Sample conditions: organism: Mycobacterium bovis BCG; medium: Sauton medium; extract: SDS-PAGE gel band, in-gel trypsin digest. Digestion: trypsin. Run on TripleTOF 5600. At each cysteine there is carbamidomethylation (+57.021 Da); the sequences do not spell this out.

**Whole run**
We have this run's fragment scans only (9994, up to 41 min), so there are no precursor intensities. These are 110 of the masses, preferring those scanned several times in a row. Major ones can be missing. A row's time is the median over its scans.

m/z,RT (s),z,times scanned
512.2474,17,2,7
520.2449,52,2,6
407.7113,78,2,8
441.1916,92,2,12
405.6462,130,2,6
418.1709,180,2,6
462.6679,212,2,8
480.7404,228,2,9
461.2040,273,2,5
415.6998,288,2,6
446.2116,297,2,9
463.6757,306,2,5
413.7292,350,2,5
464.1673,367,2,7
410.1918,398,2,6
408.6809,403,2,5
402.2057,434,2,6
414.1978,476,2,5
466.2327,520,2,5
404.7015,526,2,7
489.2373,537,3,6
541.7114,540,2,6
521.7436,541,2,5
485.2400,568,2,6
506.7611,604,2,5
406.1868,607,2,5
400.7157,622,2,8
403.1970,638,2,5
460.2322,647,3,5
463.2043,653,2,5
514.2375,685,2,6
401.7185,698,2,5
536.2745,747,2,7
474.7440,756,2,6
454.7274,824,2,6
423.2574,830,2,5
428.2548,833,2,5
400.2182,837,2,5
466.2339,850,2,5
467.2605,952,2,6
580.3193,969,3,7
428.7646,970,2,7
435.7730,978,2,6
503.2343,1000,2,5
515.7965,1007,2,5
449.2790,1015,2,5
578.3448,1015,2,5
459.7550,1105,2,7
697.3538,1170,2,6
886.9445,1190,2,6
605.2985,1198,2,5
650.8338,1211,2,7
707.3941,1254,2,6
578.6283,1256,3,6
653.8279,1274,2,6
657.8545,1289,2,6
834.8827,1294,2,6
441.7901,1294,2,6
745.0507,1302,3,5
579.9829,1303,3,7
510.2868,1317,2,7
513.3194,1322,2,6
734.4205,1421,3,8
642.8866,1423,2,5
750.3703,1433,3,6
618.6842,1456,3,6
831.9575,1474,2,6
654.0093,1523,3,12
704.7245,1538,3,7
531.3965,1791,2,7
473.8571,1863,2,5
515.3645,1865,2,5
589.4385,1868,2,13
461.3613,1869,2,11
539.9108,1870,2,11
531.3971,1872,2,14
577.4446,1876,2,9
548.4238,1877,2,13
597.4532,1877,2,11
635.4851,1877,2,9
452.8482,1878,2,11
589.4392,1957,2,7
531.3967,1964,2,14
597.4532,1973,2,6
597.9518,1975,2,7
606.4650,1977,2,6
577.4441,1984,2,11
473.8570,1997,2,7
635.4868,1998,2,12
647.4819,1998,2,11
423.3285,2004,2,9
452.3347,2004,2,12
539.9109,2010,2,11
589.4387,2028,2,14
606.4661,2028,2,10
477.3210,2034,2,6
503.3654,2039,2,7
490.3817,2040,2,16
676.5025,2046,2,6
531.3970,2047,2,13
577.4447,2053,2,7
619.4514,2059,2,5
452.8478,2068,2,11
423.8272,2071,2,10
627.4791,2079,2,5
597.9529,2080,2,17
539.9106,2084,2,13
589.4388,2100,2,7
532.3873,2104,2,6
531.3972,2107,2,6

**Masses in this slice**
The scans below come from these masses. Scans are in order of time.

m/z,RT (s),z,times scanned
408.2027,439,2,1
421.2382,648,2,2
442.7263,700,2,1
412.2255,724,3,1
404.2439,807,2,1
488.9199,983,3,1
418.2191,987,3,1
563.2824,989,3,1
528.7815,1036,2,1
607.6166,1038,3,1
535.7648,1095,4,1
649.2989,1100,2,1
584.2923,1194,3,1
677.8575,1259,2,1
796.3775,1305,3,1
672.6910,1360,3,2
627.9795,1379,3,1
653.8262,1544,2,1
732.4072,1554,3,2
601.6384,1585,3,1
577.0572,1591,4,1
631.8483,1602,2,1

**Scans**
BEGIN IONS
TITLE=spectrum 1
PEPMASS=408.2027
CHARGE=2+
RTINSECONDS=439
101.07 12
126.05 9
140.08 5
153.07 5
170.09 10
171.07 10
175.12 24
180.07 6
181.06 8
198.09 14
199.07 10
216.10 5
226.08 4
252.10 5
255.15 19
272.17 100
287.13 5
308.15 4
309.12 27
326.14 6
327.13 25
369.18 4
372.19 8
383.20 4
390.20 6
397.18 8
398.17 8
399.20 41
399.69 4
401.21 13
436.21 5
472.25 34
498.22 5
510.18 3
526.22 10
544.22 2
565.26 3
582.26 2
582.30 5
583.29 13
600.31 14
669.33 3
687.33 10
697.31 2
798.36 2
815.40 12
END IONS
Assigned peaks: y1 +R at 175.12, y2 +P at 272.17, y3 +E at 401.21, y4 +A at 472.25, y5 +Q at 600.31, y6 +S at 687.33, b2 +QS at 216.10, y2-NH3 at 255.15, y3-H2O at 383.20, y5-H2O at 582.30, y5-NH3 at 583.29, y6-H2O at 669.33, b2-H2O at 198.09, b2-NH3 at 199.07, b3-H2O at 326.14, b3-NH3 at 327.13, b4-H2O at 397.18, b4-NH3 at 398.17, b5-H2O at 526.22, a1 at 101.07, precursor-H2O^2 at 399.20, precursor-NH3^2 at 399.69, precursor at 815.40, internal SQA at 287.13
Peptide: QSQAEPR
Estimated confidence: high, 99%
Other candidates: none

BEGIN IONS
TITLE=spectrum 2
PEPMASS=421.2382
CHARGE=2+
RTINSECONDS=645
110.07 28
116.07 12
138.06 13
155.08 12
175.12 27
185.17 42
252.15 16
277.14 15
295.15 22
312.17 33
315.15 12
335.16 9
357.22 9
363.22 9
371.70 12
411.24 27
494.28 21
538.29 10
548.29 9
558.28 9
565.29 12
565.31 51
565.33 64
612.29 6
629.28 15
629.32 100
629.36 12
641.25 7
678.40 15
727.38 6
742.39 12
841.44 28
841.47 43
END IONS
Assigned peaks: y1 +R at 175.12, y2 +H at 312.17, y3 +V at 411.24, y4 +M[+15.9949] at 558.28, y5 +A at 629.32, y5^2 at 315.15, y6 +I at 742.39, y6^2 at 371.70, y2-NH3 at 295.15, y4-CH4SO at 494.28, y5-CH4SO at 565.31, y5-NH3 at 612.29, y6-CH4SO at 678.40, a2 at 185.17, precursor at 841.47, H immonium at 110.07
Peptide: VIAM[+15.9949]VHR
Estimated confidence: high, 99%
Other candidates: none

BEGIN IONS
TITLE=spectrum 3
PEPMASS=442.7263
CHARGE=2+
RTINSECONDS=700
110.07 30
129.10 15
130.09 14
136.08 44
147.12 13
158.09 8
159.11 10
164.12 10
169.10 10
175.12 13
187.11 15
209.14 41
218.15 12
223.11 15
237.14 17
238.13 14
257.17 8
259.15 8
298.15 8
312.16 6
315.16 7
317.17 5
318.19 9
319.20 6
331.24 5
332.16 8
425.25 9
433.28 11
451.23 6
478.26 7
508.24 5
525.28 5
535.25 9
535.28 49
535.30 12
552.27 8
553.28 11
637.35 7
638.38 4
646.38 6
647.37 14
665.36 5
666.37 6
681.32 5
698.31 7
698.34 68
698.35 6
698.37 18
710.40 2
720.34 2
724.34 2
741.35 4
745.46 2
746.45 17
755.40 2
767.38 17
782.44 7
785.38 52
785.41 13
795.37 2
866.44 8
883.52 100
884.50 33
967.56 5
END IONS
Assigned peaks: y1 +R at 175.12, y4 +TTT at 478.26, y5 +G at 535.28, y6 +Y at 698.35, y7 +S at 785.38, b2 +VS at 187.11, b5 +YGT at 508.24, y1-NH3 at 158.09, y2-NH3 at 259.15, y6-NH3 at 681.32, y7-H2O at 767.38, b2-H2O at 169.10, b3-H2O at 332.16, a2 at 159.11, Y immonium at 136.08
Peptide: VSYGTTTR
Estimated confidence: high, 99%
Other candidates: none
Probable second peptide in the scan: HVVDTLAK, 2+, precursor 441.76. Ions: y1 at 147.12, y2 at 218.15, b2 at 237.14, y3 at 331.24, b4 at 451.23, b5 at 552.27, y6 at 646.38, b6 at 665.36, y7 at 745.46

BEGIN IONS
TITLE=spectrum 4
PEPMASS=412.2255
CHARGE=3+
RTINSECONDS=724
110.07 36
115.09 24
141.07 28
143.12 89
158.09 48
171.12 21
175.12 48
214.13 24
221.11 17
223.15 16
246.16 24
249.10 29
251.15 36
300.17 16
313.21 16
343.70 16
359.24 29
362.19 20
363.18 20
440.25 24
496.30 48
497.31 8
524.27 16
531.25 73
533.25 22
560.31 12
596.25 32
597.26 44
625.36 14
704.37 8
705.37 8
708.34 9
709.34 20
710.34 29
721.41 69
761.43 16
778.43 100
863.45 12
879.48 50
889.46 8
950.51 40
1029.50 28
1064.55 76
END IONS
Assigned peaks: y1 +R at 175.12, y2 +A at 246.16, y3 +L at 359.24, y4 +H at 496.30, y6 +PQ at 721.41, y7 +G at 778.43, y8 +T at 879.48, y8^2 at 440.25, y9 +A at 950.51, y10 +N at 1064.55, b2 +AV at 171.12, y1-NH3 at 158.09, y6-NH3 at 704.37, y7-NH3 at 761.43, y10-NH3^2 at 524.27, a2 at 143.12, internal HL at 251.15, internal PQH at 363.18, H immonium at 110.07, y4 iso1 at 497.31
Peptide: AVNATGPQHLAR
Estimated confidence: high, 99%
Other candidates: none

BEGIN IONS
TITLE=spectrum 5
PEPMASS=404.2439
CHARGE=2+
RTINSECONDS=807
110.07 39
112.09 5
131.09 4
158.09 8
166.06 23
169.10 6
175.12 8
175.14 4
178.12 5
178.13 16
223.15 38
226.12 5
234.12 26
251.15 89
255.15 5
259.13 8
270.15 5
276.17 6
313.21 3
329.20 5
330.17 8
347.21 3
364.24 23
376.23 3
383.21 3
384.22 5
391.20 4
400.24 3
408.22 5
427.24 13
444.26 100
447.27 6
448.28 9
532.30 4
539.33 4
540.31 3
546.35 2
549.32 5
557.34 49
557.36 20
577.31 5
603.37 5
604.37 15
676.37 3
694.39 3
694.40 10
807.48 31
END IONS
Assigned peaks: y1 +R at 175.12, y2 +T at 276.17, y3 +A at 347.21, y4 +P at 444.26, y5 +I at 557.34, y6 +H at 694.40, b2 +IH at 251.15, b3 +I at 364.24, y1-NH3 at 158.09, y2-NH3 at 259.13, y3-H2O at 329.20, y3-NH3 at 330.17, y4-NH3 at 427.24, y5-H2O at 539.33, y5-NH3 at 540.31, y6-H2O at 676.37, a2 at 223.15, precursor at 807.48, internal PA at 169.10, internal PAT at 270.15, H immonium at 110.07, R-NH3 immonium at 112.09
Peptide: IHIPATR
Estimated confidence: high, 99%
Other candidates: none

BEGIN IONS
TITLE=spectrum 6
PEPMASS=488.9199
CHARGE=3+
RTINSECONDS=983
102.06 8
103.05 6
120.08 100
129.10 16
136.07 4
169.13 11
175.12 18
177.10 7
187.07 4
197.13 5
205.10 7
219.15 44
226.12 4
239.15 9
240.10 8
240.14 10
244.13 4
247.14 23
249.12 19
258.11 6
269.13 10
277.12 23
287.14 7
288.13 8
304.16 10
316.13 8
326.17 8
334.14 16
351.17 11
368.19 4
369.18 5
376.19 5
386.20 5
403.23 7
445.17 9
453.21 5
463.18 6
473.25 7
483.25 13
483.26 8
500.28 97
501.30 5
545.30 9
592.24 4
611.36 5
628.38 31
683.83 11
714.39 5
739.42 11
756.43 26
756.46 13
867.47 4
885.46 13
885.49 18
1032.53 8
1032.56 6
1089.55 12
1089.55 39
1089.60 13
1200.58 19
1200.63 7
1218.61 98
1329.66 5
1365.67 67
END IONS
Assigned peaks: y1 +R at 175.12, y2 +E at 304.16, y3 +V at 403.23, y4 +P at 500.28, y5 +K at 628.38, y6 +Q at 756.43, y7 +E at 885.49, y8 +F at 1032.53, y9 +G at 1089.55, y9^2 at 545.30, y10 +E at 1218.61, y11 +F at 1365.67, b2 +VF at 247.14, b3 +E at 376.19, b8^2 at 483.25, y2-NH3 at 287.14, y3-NH3 at 386.20, y5-NH3 at 611.36, y6-NH3 at 739.42, y7-H2O at 867.47, y10-H2O at 1200.58, a2 at 219.15, internal PV-CO at 169.13, internal GF-CO at 177.10, internal EG at 187.07, internal PV at 197.13, internal GF at 205.10, internal EQ-H2O at 240.10, internal FE-CO at 249.12, internal EQ at 258.11, internal FE at 277.12, internal FEG-H2O at 316.13, internal PVE at 326.17, internal FEG at 334.14, internal EGFE at 463.18, E immonium at 102.06, F immonium at 120.08
Peptide: VFEGFEQKPVER
Estimated confidence: high, 99%
Other candidates: none

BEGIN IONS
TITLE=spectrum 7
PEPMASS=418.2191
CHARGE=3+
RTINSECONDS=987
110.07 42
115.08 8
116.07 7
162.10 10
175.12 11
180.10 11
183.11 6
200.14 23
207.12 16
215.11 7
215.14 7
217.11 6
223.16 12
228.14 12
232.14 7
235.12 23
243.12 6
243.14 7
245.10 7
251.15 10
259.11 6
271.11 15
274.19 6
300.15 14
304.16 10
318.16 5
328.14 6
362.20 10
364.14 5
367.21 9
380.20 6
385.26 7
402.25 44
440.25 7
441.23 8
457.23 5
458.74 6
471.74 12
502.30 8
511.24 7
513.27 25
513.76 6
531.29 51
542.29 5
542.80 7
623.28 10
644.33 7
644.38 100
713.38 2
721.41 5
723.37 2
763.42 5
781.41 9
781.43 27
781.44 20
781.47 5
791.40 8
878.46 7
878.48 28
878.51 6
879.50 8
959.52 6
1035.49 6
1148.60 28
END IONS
Assigned peaks: y1 +R at 175.12, y2 +G at 232.14, y4 +GL at 402.25, y5 +E at 531.29, y6 +L at 644.38, y7 +H at 781.43, y8 +P at 878.48, y9^2 +M[+15.9949] at 513.27, y10^3 +I at 380.20, b2 +NI at 228.14, y2-NH3 at 215.11, y7-H2O at 763.42, a2 at 200.14, internal LE-CO at 215.14, internal HL-CO at 223.16, internal PH at 235.12, internal LE at 243.14, internal M[+15.9949]P at 245.10, internal HL at 251.15, internal LEG at 300.15, H immonium at 110.07, y8 iso1 at 879.50
Peptide: NIM[+15.9949]PHLEGLGR
Estimated confidence: high, 99%
Other candidates: none

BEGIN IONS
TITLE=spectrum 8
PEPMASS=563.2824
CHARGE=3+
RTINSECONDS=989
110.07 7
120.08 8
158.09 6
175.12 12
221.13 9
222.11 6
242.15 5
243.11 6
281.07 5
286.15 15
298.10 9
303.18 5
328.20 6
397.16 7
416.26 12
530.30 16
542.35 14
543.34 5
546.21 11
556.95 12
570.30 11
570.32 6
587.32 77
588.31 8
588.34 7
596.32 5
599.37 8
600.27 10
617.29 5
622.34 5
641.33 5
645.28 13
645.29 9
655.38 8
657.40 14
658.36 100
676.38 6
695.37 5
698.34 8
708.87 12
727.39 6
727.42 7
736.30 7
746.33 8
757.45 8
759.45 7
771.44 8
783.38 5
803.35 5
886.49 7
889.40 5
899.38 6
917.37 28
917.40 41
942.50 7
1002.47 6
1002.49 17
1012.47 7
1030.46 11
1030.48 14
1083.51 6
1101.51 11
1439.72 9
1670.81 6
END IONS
Assigned peaks: y1 +R at 175.12, y2 +Q at 303.18, y3 +L at 416.26, y4 +N at 530.30, y5 +G at 587.32, y6 +A at 658.36, y7 +L at 771.44, y10 +GGG at 942.50, y14 at 1439.72, b4 at 546.21, b5 +V at 645.28, b6 +T at 746.33, b7 +G at 803.35, b9 +GG at 917.40, b10 +L at 1030.48, b11 +A at 1101.51, y1-NH3 at 158.09, y2-NH3 at 286.15, y5-NH3 at 570.30, y6-NH3 at 641.33, b9-H2O at 899.38, b10-H2O at 1012.47, b11-H2O at 1083.51, a2 at 221.13, a5 at 617.29, a9 at 889.40, a10 at 1002.47, internal LQ at 242.15, internal AGN at 243.11, internal CH at 298.10, internal CHV at 397.16, H immonium at 110.07, F immonium at 120.08
Peptide: TFCHVTGGGLAGNLQR
Estimated confidence: high, 99%
Other candidates: none

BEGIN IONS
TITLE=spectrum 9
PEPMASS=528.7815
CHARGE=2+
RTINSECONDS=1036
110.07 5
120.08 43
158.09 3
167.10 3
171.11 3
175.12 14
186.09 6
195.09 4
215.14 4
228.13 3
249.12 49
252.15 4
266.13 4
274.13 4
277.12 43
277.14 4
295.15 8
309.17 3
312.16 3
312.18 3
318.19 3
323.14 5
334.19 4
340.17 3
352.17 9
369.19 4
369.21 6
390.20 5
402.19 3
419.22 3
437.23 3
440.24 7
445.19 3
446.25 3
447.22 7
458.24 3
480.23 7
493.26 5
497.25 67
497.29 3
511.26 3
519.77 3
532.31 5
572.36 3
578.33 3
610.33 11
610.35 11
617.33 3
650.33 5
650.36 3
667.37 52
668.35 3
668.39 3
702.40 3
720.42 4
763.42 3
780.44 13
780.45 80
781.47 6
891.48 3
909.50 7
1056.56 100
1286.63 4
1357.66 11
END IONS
Assigned peaks: y1 +R at 175.12, y2 +H at 312.18, y3 +G at 369.21, y4 +A at 440.24, y5 +G at 497.25, y5^2 at 249.12, y6 +L at 610.33, y7 +G at 667.37, y7^2 at 334.19, y8 +L at 780.45, y9 +E at 909.50, b2 +FE at 277.12, b3 +L at 390.20, b4 +G at 447.22, b6 +LG at 617.33, y1-NH3 at 158.09, y2-NH3 at 295.15, y3-NH3 at 352.17, y5-NH3 at 480.23, y7-NH3 at 650.33, y8-NH3 at 763.42, y9-H2O at 891.48, y9-H2O^2 at 446.25, precursor-H2O^2 at 519.77, precursor at 1056.56, internal GH-CO at 167.10, internal LG at 171.11, internal GAG at 186.09, internal GH at 195.09, internal GLG at 228.13, internal AGH at 266.13, internal GAGH at 323.14, H immonium at 110.07, F immonium at 120.08
Peptide: FELGLGAGHR
Estimated confidence: high, 99%
Other candidates: none

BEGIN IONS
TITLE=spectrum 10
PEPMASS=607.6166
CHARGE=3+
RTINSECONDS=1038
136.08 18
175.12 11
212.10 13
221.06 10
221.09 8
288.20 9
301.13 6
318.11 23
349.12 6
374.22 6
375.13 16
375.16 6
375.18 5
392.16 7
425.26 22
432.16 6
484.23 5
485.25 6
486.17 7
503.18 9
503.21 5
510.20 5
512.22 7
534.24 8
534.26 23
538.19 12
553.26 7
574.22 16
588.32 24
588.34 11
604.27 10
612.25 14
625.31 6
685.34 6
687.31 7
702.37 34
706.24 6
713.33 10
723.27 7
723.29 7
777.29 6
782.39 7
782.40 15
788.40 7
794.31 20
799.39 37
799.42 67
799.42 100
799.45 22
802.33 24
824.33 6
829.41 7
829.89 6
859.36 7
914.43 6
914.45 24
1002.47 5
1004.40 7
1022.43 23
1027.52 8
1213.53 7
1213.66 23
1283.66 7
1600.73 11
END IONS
Assigned peaks: y1 +R at 175.12, y2 +L at 288.20, y3 +H at 425.26, y4 +Y at 588.32, y5 +N at 702.37, y6 +P at 799.42, y7 +D at 914.45, y8 +L at 1027.52, y11 +GQA at 1283.66, y14 +PGM[+31.9898] at 1600.73, y14^3 at 534.26, y15^2 +G at 829.41, y15^3 at 553.26, b2 +YG at 221.09, b4 +PG at 375.16, b5 +M[+31.9898] at 538.19, b7 +GQ at 723.27, b8 +A at 794.31, b10 +LD at 1022.43, y5-NH3 at 685.34, y6-NH3 at 782.40, b7-NH3 at 706.24, b8-NH3 at 777.29, b10-H2O at 1004.40, a5 at 510.20, internal PN at 212.10, internal GM[+31.9898] at 221.06, internal YH at 301.13, internal PGM[+31.9898] at 318.11, internal M[+31.9898]GQ at 349.12, internal GPGM[+31.9898] at 375.13, internal PNYH at 512.22, internal PGM[+31.9898]GQA at 574.22, internal PNYHL at 625.31, Y immonium at 136.08
Peptide: YGPGM[+31.9898]GQALDPNYHLR
Estimated confidence: fairly high, 85%
Other candidates: none

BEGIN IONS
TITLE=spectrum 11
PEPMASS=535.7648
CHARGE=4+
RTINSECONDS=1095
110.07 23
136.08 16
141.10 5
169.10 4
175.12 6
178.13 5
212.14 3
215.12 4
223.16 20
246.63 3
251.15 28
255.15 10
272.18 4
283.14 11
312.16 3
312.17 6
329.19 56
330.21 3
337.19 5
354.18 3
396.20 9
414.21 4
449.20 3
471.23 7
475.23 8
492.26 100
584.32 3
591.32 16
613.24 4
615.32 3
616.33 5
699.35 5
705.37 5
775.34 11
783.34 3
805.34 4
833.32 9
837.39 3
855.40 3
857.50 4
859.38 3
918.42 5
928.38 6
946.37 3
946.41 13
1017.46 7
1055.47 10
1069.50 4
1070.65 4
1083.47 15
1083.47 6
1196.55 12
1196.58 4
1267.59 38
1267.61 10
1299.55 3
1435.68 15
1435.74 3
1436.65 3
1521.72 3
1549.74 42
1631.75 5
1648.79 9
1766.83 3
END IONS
Assigned peaks: y1 +R at 175.12, y2 +P at 272.18, y3 +G at 329.19, y4 +Y at 492.26, y4^2 at 246.63, y5 +V at 591.32, y6 +N at 705.37, b2 +HL at 251.15, b3 +Y at 414.21, b4 +G at 471.23, b5 +L at 584.32, b6 +D at 699.35, b7 +C at 859.38, b8 +S at 946.41, b9 +H at 1083.47, b10 +I at 1196.55, b11 +A at 1267.59, b13 +PA at 1435.68, b14 +N at 1549.74, b15 +V at 1648.79, y2-NH3 at 255.15, y3-NH3 at 312.17, y4-NH3 at 475.23, y16-NH3^2 at 855.40, b3-H2O at 396.20, b8-H2O at 928.38, b15-NH3 at 1631.75, a2 at 223.16, a8 at 918.42, a9 at 1055.47, a14 at 1521.72, internal AP-CO at 141.10, internal AP at 169.10, internal PAN at 283.14, internal APAN at 354.18, internal YGLD at 449.20, H immonium at 110.07, Y immonium at 136.08
Peptide: HLYGLDCSHIAPANVYGPR
Estimated confidence: high, 99%
Other candidates: none

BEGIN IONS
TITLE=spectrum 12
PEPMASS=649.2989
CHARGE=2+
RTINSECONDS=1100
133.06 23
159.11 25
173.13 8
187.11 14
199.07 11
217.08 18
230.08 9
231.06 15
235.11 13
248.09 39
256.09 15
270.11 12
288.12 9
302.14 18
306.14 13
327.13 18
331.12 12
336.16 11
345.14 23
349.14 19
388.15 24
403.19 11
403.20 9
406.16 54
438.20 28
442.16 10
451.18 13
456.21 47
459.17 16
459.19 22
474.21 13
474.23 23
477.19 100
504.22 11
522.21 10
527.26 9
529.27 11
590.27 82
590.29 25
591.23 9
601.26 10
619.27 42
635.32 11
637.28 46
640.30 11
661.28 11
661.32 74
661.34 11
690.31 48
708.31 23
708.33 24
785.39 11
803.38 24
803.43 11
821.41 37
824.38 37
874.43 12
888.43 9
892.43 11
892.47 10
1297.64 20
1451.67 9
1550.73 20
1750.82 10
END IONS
Assigned peaks: y1 +N at 133.06, y2 +D at 248.09, y3 +T at 349.14, y4 +G at 406.16, y5 +A at 477.19, y6 +L at 590.27, y7 +A at 661.32, y8 +Y at 824.38, b2 +SV at 187.11, b3 +D at 302.14, b4 +T at 403.19, b5 +A at 474.23, b6 +Y at 637.28, b7 +A at 708.33, b8 +L at 821.41, b9 +A at 892.43, y2-H2O at 230.08, y2-NH3 at 231.06, y3-H2O at 331.12, y4-H2O at 388.15, y5-H2O at 459.19, b5-H2O at 456.21, b6-H2O at 619.27, b7-H2O at 690.31, b8-H2O at 803.38, b9-H2O at 874.43, a2 at 159.11, precursor-H2O^2 at 640.30, internal DT-H2O at 199.07, internal DT at 217.08, internal AY at 235.11, internal DTA-H2O at 270.11, internal DTA at 288.12, internal AYA at 306.14, internal TAY at 336.16, internal AGTD at 345.14, internal DTAY at 451.18
Peptide: SVDTAYALAGTDN
Estimated confidence: high, 99%
Other candidates: none

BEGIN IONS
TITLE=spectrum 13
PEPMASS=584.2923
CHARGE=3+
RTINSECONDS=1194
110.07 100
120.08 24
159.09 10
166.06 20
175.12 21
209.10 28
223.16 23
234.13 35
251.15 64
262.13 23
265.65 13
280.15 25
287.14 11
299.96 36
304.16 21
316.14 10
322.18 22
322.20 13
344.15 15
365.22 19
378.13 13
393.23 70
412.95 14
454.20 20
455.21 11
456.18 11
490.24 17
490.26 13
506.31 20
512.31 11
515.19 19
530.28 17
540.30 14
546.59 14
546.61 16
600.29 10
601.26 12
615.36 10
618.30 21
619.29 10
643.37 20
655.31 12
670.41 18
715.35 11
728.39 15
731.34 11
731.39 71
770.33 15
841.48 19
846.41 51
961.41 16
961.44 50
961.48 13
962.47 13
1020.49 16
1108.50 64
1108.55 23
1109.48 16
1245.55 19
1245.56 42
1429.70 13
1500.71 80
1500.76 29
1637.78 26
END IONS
Assigned peaks: y1 +R at 175.12, y2 +E at 304.16, y3 +W at 490.24, y4 +Q at 618.30, y5 +L at 731.39, y6 +D at 846.41, y7 +D at 961.44, y8 +F at 1108.50, y9 +H at 1245.56, y11 +AI at 1429.70, y11^2 at 715.35, y12 +A at 1500.71, y13 +H at 1637.78, y13^3 at 546.59, b2 +IH at 251.15, b3 +A at 322.18, b4 +A at 393.23, b5 +I at 506.31, b6 +H at 643.37, b9 +FDD at 1020.49, y2-NH3 at 287.14, y4-H2O at 600.29, y4-NH3 at 601.26, a2 at 223.16, a4 at 365.22, internal HA at 209.10, internal DDL at 344.15, internal FDD at 378.13, internal HFDD at 515.19, H immonium at 110.07, F immonium at 120.08
Peptide: IHAAIHFDDLQWER
Estimated confidence: high, 99%
Other candidates: none

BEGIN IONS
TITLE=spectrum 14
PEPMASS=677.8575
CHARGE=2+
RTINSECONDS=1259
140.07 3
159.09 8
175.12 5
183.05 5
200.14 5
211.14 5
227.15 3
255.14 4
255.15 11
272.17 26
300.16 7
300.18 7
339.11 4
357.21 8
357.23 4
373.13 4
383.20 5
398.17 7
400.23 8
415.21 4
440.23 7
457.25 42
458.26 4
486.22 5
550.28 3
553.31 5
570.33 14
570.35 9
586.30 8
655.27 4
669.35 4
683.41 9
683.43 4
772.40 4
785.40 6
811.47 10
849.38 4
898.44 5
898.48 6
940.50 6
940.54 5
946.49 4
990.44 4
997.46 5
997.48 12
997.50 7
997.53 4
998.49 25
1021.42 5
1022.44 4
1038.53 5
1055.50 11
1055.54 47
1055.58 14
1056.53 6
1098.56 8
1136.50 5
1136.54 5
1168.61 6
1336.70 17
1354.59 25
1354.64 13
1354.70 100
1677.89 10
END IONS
Assigned peaks: y1 +R at 175.12, y3 +PQ at 400.23, y4 +G at 457.25, y5 +L at 570.33, y6 +L at 683.41, y7 +Q at 811.47, y8 +E at 940.54, y9 +D at 1055.54, y10 +I at 1168.61, b2 +WI at 300.16, b3 +D at 415.21, b6 +EQL at 785.40, b7 +L at 898.48, y3-NH3 at 383.20, y4-NH3 at 440.23, y5-NH3 at 553.31, y9-NH3 at 1038.53, b5-NH3 at 655.27, a2 at 272.17, precursor-NH3^2 at 669.35, precursor at 1354.70, internal DEQ at 373.13, internal IDEQ at 486.22, W immonium at 159.09, y4 iso1 at 458.26, y9 iso1 at 1056.53
Peptide: WIDEQLLGPQR
Estimated confidence: high, 98%
Other candidates: none

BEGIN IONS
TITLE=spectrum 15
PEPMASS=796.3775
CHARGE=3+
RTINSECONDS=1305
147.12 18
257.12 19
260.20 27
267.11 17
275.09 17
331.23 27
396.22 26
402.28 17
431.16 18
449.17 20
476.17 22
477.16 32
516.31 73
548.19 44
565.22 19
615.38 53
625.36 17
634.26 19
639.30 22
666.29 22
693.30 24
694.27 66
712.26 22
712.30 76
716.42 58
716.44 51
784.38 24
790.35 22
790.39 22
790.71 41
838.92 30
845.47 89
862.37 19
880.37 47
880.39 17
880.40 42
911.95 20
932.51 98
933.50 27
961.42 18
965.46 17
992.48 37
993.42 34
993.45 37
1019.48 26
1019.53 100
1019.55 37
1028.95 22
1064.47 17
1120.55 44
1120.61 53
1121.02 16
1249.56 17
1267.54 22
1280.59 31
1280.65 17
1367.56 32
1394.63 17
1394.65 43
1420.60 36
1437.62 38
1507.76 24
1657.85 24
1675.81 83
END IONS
Assigned peaks: y1 +K at 147.12, y2 +I at 260.20, y3 +A at 331.23, y4 +A at 402.28, y5 +N at 516.31, y6 +V at 615.38, y7 +T at 716.42, y8 +E at 845.47, y9 +S at 932.51, y10 +S at 1019.53, y11 +T at 1120.61, y12 +C at 1280.59, y13 +N at 1394.65, y14 +I at 1507.76, y16 +PA at 1675.81, y17^2 +F at 911.95, b5 at 565.22, b6 +F at 712.30, b8 +PA at 880.39, b9 +I at 993.45, b11 +NC at 1267.54, y16-H2O at 1657.85, y21-H2O^2 at 1121.02, b4-H2O at 476.17, b4-NH3 at 477.16, b5-NH3 at 548.19, b6-H2O at 694.27, b8-H2O at 862.37, b11-H2O at 1249.56, b13-H2O at 1437.62, a9 at 965.46, precursor-H2O^3 at 790.39, precursor-NH3^3 at 790.71, internal NAA at 257.12, internal PAIN at 396.22, y9 iso1 at 933.50
Peptide: QN[+0.9840]SYAFPAINCTSSETVNAAIK
Estimated confidence: high, 98%
Other candidates: none

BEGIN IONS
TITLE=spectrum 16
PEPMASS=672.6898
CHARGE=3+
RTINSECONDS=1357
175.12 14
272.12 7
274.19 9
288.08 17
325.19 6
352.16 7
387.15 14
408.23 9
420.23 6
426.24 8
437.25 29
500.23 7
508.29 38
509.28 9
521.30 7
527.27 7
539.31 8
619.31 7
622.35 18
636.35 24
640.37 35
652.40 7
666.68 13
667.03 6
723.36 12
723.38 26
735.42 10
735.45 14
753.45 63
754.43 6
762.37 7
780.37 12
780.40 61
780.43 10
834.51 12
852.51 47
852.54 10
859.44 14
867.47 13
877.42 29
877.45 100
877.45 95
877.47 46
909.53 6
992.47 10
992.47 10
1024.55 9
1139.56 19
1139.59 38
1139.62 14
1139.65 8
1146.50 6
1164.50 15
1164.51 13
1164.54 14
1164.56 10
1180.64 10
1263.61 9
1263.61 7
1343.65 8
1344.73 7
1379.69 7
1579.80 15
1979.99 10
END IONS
Assigned peaks: y1 +R at 175.12, y2 +V at 274.19, y3 +Y at 437.25, y4 +A at 508.29, y5 +Q at 636.35, y6 +S at 723.38, y7 +G at 780.40, y8 +P at 877.45, y9 +D at 992.47, y11 +GD at 1164.54, y12 +V at 1263.61, b5 at 426.24, b6 +T at 527.27, b7 +I at 640.37, b8 +L at 753.45, b9 +V at 852.51, b10 +G at 909.53, b11 +D at 1024.55, b12 +D at 1139.59, b17 at 1579.80, y3-NH3 at 420.23, y5-NH3 at 619.31, y7-H2O at 762.37, y8-H2O at 859.44, y11-H2O at 1146.50, b5-H2O at 408.23, b6-H2O at 509.28, b7-H2O at 622.35, b8-H2O at 735.45, b9-H2O at 834.51, precursor-H2O^3 at 666.68, internal VGD at 272.12, internal GDD at 288.08, internal PGLG at 325.19, internal VGDD at 387.15, internal PGLGTI at 539.31
Peptide: TPGLGTILVGDDPGSQAYVR
Estimated confidence: fairly high, 90%
Other candidates: none

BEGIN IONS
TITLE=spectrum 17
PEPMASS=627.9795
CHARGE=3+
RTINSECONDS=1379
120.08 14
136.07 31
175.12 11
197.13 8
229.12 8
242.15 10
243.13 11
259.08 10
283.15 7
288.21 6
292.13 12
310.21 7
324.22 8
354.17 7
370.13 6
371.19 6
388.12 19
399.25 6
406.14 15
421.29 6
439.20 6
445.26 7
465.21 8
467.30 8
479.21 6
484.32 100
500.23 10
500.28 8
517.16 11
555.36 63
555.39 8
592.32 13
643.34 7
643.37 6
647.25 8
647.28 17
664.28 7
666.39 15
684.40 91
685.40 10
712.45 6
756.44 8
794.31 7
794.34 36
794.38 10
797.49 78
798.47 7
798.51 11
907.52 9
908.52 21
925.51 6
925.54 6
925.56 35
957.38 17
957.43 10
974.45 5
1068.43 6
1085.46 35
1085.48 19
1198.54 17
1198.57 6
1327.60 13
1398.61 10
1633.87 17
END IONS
Assigned peaks: y1 +R at 175.12, y2 +L at 288.21, y4 +PV at 484.32, y5 +A at 555.36, y6 +E at 684.40, y7 +L at 797.49, y7^2 at 399.25, y8 +Q at 925.54, b2 +IQ at 242.15, b3 +E at 371.19, b4 +E at 500.23, b5 +M[+15.9949] at 647.28, b6 +F at 794.34, b7 +Y at 957.38, b8 +Q at 1085.46, b9 +L at 1198.54, b10 +E at 1327.60, b11 +A at 1398.61, y4-NH3 at 467.30, y6-H2O at 666.39, y8-H2O at 907.52, y8-NH3 at 908.52, b3-NH3 at 354.17, b8-NH3 at 1068.43, internal PV at 197.13, internal LE at 243.13, internal YQ at 292.13, internal PVL at 310.21, internal FYQ at 439.20, F immonium at 120.08, Y immonium at 136.07
Peptide: IQEEM[+15.9949]FYQLEAPVLR
Estimated confidence: fairly high, 90%
Other candidates: none

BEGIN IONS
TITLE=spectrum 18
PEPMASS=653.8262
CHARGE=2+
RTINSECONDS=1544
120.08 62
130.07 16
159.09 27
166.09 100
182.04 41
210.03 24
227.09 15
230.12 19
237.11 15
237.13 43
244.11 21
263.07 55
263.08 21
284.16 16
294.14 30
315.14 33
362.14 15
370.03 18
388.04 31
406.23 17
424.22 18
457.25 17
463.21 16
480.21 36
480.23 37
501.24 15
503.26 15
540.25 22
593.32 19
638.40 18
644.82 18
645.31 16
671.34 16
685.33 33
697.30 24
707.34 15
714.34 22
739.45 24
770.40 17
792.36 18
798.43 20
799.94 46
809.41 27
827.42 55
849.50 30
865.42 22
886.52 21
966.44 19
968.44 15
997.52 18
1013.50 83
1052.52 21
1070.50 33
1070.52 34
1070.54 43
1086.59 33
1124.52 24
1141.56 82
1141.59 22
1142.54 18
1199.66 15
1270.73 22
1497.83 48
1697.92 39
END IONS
Assigned peaks: y1 +F at 166.09, y2 +A at 237.13, y3 +G at 294.14, y4 +W at 480.23, y5 +L at 593.32, y6 +N at 707.34, y8 +GT at 865.42, y9 +T at 966.44, b8 at 714.34, b9 +L at 827.42, b10 +W at 1013.50, b11 +G at 1070.52, b12 +A at 1141.56, b5-H2O at 424.22, b8-NH3 at 697.30, b9-H2O at 809.41, b11-H2O at 1052.52, b12-NH3 at 1124.52, precursor-H2O^2 at 644.82, precursor-NH3^2 at 645.31, internal WG at 244.11, F immonium at 120.08, b12 iso1 at 1142.54
Peptide: VGPSTGTNLWGAF
Estimated confidence: high, 99%
Other candidates: none

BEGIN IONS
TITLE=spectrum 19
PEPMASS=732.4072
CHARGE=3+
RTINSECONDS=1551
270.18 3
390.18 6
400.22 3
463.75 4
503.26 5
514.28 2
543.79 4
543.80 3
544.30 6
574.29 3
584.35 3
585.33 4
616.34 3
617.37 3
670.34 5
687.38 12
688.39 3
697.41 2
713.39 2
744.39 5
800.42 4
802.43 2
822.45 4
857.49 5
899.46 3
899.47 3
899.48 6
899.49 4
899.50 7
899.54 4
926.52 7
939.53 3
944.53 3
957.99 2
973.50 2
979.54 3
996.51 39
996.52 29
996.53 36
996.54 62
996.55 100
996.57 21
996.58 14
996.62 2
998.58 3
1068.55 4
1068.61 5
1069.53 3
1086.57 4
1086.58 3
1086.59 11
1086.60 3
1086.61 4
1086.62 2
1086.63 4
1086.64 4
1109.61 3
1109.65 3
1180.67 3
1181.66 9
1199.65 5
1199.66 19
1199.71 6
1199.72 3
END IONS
Assigned peaks: y5 at 617.37, y6 +A at 688.39, y7 +N at 802.43, y8 +P at 899.49, y9 +P at 996.54, y10 +I at 1109.61, y11 +A at 1180.67, b3 +FNQ at 390.18, b4 +I at 503.26, b5 +L at 616.34, b6 +A at 687.38, b7 +G at 744.39, b8 +L at 857.49, b9 +S at 944.53, b11 +AA at 1086.60, b12 +I at 1199.66, y3-NH3 at 400.22, y9-NH3 at 979.54, b6-NH3 at 670.34, b9-H2O at 926.52, b11-H2O at 1068.61, b11-NH3 at 1069.53, b12-H2O at 1181.66
Peptide: FNQILAGLSAAIPPNASLLER
Estimated confidence: high, 99%
Other candidates: none

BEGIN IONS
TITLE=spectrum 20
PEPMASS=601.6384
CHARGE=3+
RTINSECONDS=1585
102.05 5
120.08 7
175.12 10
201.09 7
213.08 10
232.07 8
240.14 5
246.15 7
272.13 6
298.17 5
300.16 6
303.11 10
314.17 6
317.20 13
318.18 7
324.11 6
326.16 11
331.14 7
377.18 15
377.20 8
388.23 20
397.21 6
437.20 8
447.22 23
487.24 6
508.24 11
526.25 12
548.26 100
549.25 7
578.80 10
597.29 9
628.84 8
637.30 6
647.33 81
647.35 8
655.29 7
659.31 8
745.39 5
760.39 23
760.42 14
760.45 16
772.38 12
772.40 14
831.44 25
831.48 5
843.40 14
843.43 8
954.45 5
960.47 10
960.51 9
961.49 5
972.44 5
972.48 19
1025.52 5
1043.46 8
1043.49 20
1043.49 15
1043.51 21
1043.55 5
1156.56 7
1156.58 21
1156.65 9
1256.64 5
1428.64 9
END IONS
Assigned peaks: y1 +R at 175.12, y2 +A at 246.15, y3 +A at 317.20, y4 +A at 388.23, y5 +C at 548.26, y6 +V at 647.33, y7 +L at 760.42, y8 +A at 831.44, y9 +E at 960.51, b3 +FGI at 318.18, b4 +E at 447.22, b6 +PD at 659.31, b7 +L at 772.38, b8 +A at 843.43, b9 +E at 972.48, b10 +A at 1043.51, b11 +L at 1156.58, b3-H2O at 300.16, b5-H2O at 526.25, b9-H2O at 954.45, b10-H2O at 1025.52, internal AE at 201.09, internal CA at 232.07, internal AEA at 272.13, internal CAA at 303.11, internal LAE at 314.17, internal VCA at 331.14, internal GIEP at 397.21, internal PDLAEA at 597.29, E immonium at 102.05, F immonium at 120.08
Peptide: FGIEPDLAEALVCAAAR
Estimated confidence: high, 99%
Other candidates: none

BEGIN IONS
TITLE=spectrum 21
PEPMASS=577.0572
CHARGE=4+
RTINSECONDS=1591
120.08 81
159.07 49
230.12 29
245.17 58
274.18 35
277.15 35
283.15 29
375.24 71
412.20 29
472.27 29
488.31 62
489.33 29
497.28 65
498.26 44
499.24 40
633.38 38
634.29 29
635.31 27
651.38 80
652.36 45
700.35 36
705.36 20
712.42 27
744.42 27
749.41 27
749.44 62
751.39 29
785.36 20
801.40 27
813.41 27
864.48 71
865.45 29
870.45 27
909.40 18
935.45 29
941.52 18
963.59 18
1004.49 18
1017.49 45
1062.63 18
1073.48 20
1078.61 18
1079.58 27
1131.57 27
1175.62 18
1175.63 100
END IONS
Assigned peaks: y3 +LSR at 375.24, y4 +L at 488.31, y5 +Y at 651.38, y8 +GGV at 864.48, y9 +V at 963.59, y10 +D at 1078.61, y11 +P at 1175.63, b7 at 700.35, b8 +I at 813.41, b9 +G at 870.45, b10 +F at 1017.49, y5-H2O at 633.38, b8-CH4SO at 749.41, F immonium at 120.08
Peptide: VAM[+15.9949]PEVGIGFIPDVGGVYLLSR
Estimated confidence: fairly high, 90%
Other candidates: none

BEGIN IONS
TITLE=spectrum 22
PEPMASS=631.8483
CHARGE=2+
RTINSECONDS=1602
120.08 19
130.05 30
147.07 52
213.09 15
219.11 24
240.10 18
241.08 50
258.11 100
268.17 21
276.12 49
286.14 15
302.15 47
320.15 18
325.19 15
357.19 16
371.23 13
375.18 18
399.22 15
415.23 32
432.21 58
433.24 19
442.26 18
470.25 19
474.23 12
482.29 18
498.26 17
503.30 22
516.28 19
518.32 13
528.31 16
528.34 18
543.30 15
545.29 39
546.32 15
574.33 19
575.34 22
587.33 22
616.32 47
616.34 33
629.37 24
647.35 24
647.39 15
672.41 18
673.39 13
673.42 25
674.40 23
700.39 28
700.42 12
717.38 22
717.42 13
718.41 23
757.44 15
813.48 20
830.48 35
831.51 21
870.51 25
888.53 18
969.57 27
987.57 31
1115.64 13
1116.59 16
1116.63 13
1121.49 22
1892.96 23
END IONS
Assigned peaks: y1 +Q at 147.07, y2 +E at 276.12, y3 +V at 375.18, y4 +G at 432.21, y5 +L at 545.29, y6 +A at 616.32, y7 +T at 717.38, y8 +L at 830.48, y11 +ATI at 1115.64, b2 +FA at 219.11, b3 +T at 320.15, b4 +I at 433.24, b5 +L at 546.32, b6 +T at 647.39, b7 +A at 718.41, b8 +L at 831.51, b9 +G at 888.53, b10 +V at 987.57, b11 +E at 1116.63, y1-NH3 at 130.05, y2-H2O at 258.11, y3-H2O at 357.19, b3-H2O at 302.15, b4-H2O at 415.23, b5-H2O at 528.31, b6-H2O at 629.37, b7-H2O at 700.39, b8-H2O at 813.48, b9-H2O at 870.51, b10-H2O at 969.57, a1 at 120.08, internal GVE at 286.14, internal LGVE at 399.22
Peptide: FATILTALGVEQ
Estimated confidence: fairly high, 90%
Other candidates: none

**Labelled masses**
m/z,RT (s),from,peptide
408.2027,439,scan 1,QSQAEPR
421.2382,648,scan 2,VIAM[+15.9949]VHR
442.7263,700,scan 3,VSYGTTTR
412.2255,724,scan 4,AVNATGPQHLAR
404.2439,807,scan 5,IHIPATR
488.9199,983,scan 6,VFEGFEQKPVER
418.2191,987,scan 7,NIM[+15.9949]PHLEGLGR
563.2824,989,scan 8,TFCHVTGGGLAGNLQR
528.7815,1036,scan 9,FELGLGAGHR
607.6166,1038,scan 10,YGPGM[+31.9898]GQALDPNYHLR
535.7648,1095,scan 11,HLYGLDCSHIAPANVYGPR
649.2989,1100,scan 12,SVDTAYALAGTDN
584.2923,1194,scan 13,IHAAIHFDDLQWER
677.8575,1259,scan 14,WIDEQLLGPQR
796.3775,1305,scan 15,QN[+0.9840]SYAFPAINCTSSETVNAAIK
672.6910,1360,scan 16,TPGLGTILVGDDPGSQAYVR
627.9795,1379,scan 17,IQEEM[+15.9949]FYQLEAPVLR
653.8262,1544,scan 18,VGPSTGTNLWGAF
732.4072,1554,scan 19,FNQILAGLSAAIPPNASLLER
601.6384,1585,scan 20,FGIEPDLAEALVCAAAR
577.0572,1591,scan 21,VAM[+15.9949]PEVGIGFIPDVGGVYLLSR
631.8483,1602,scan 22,FATILTALGVEQ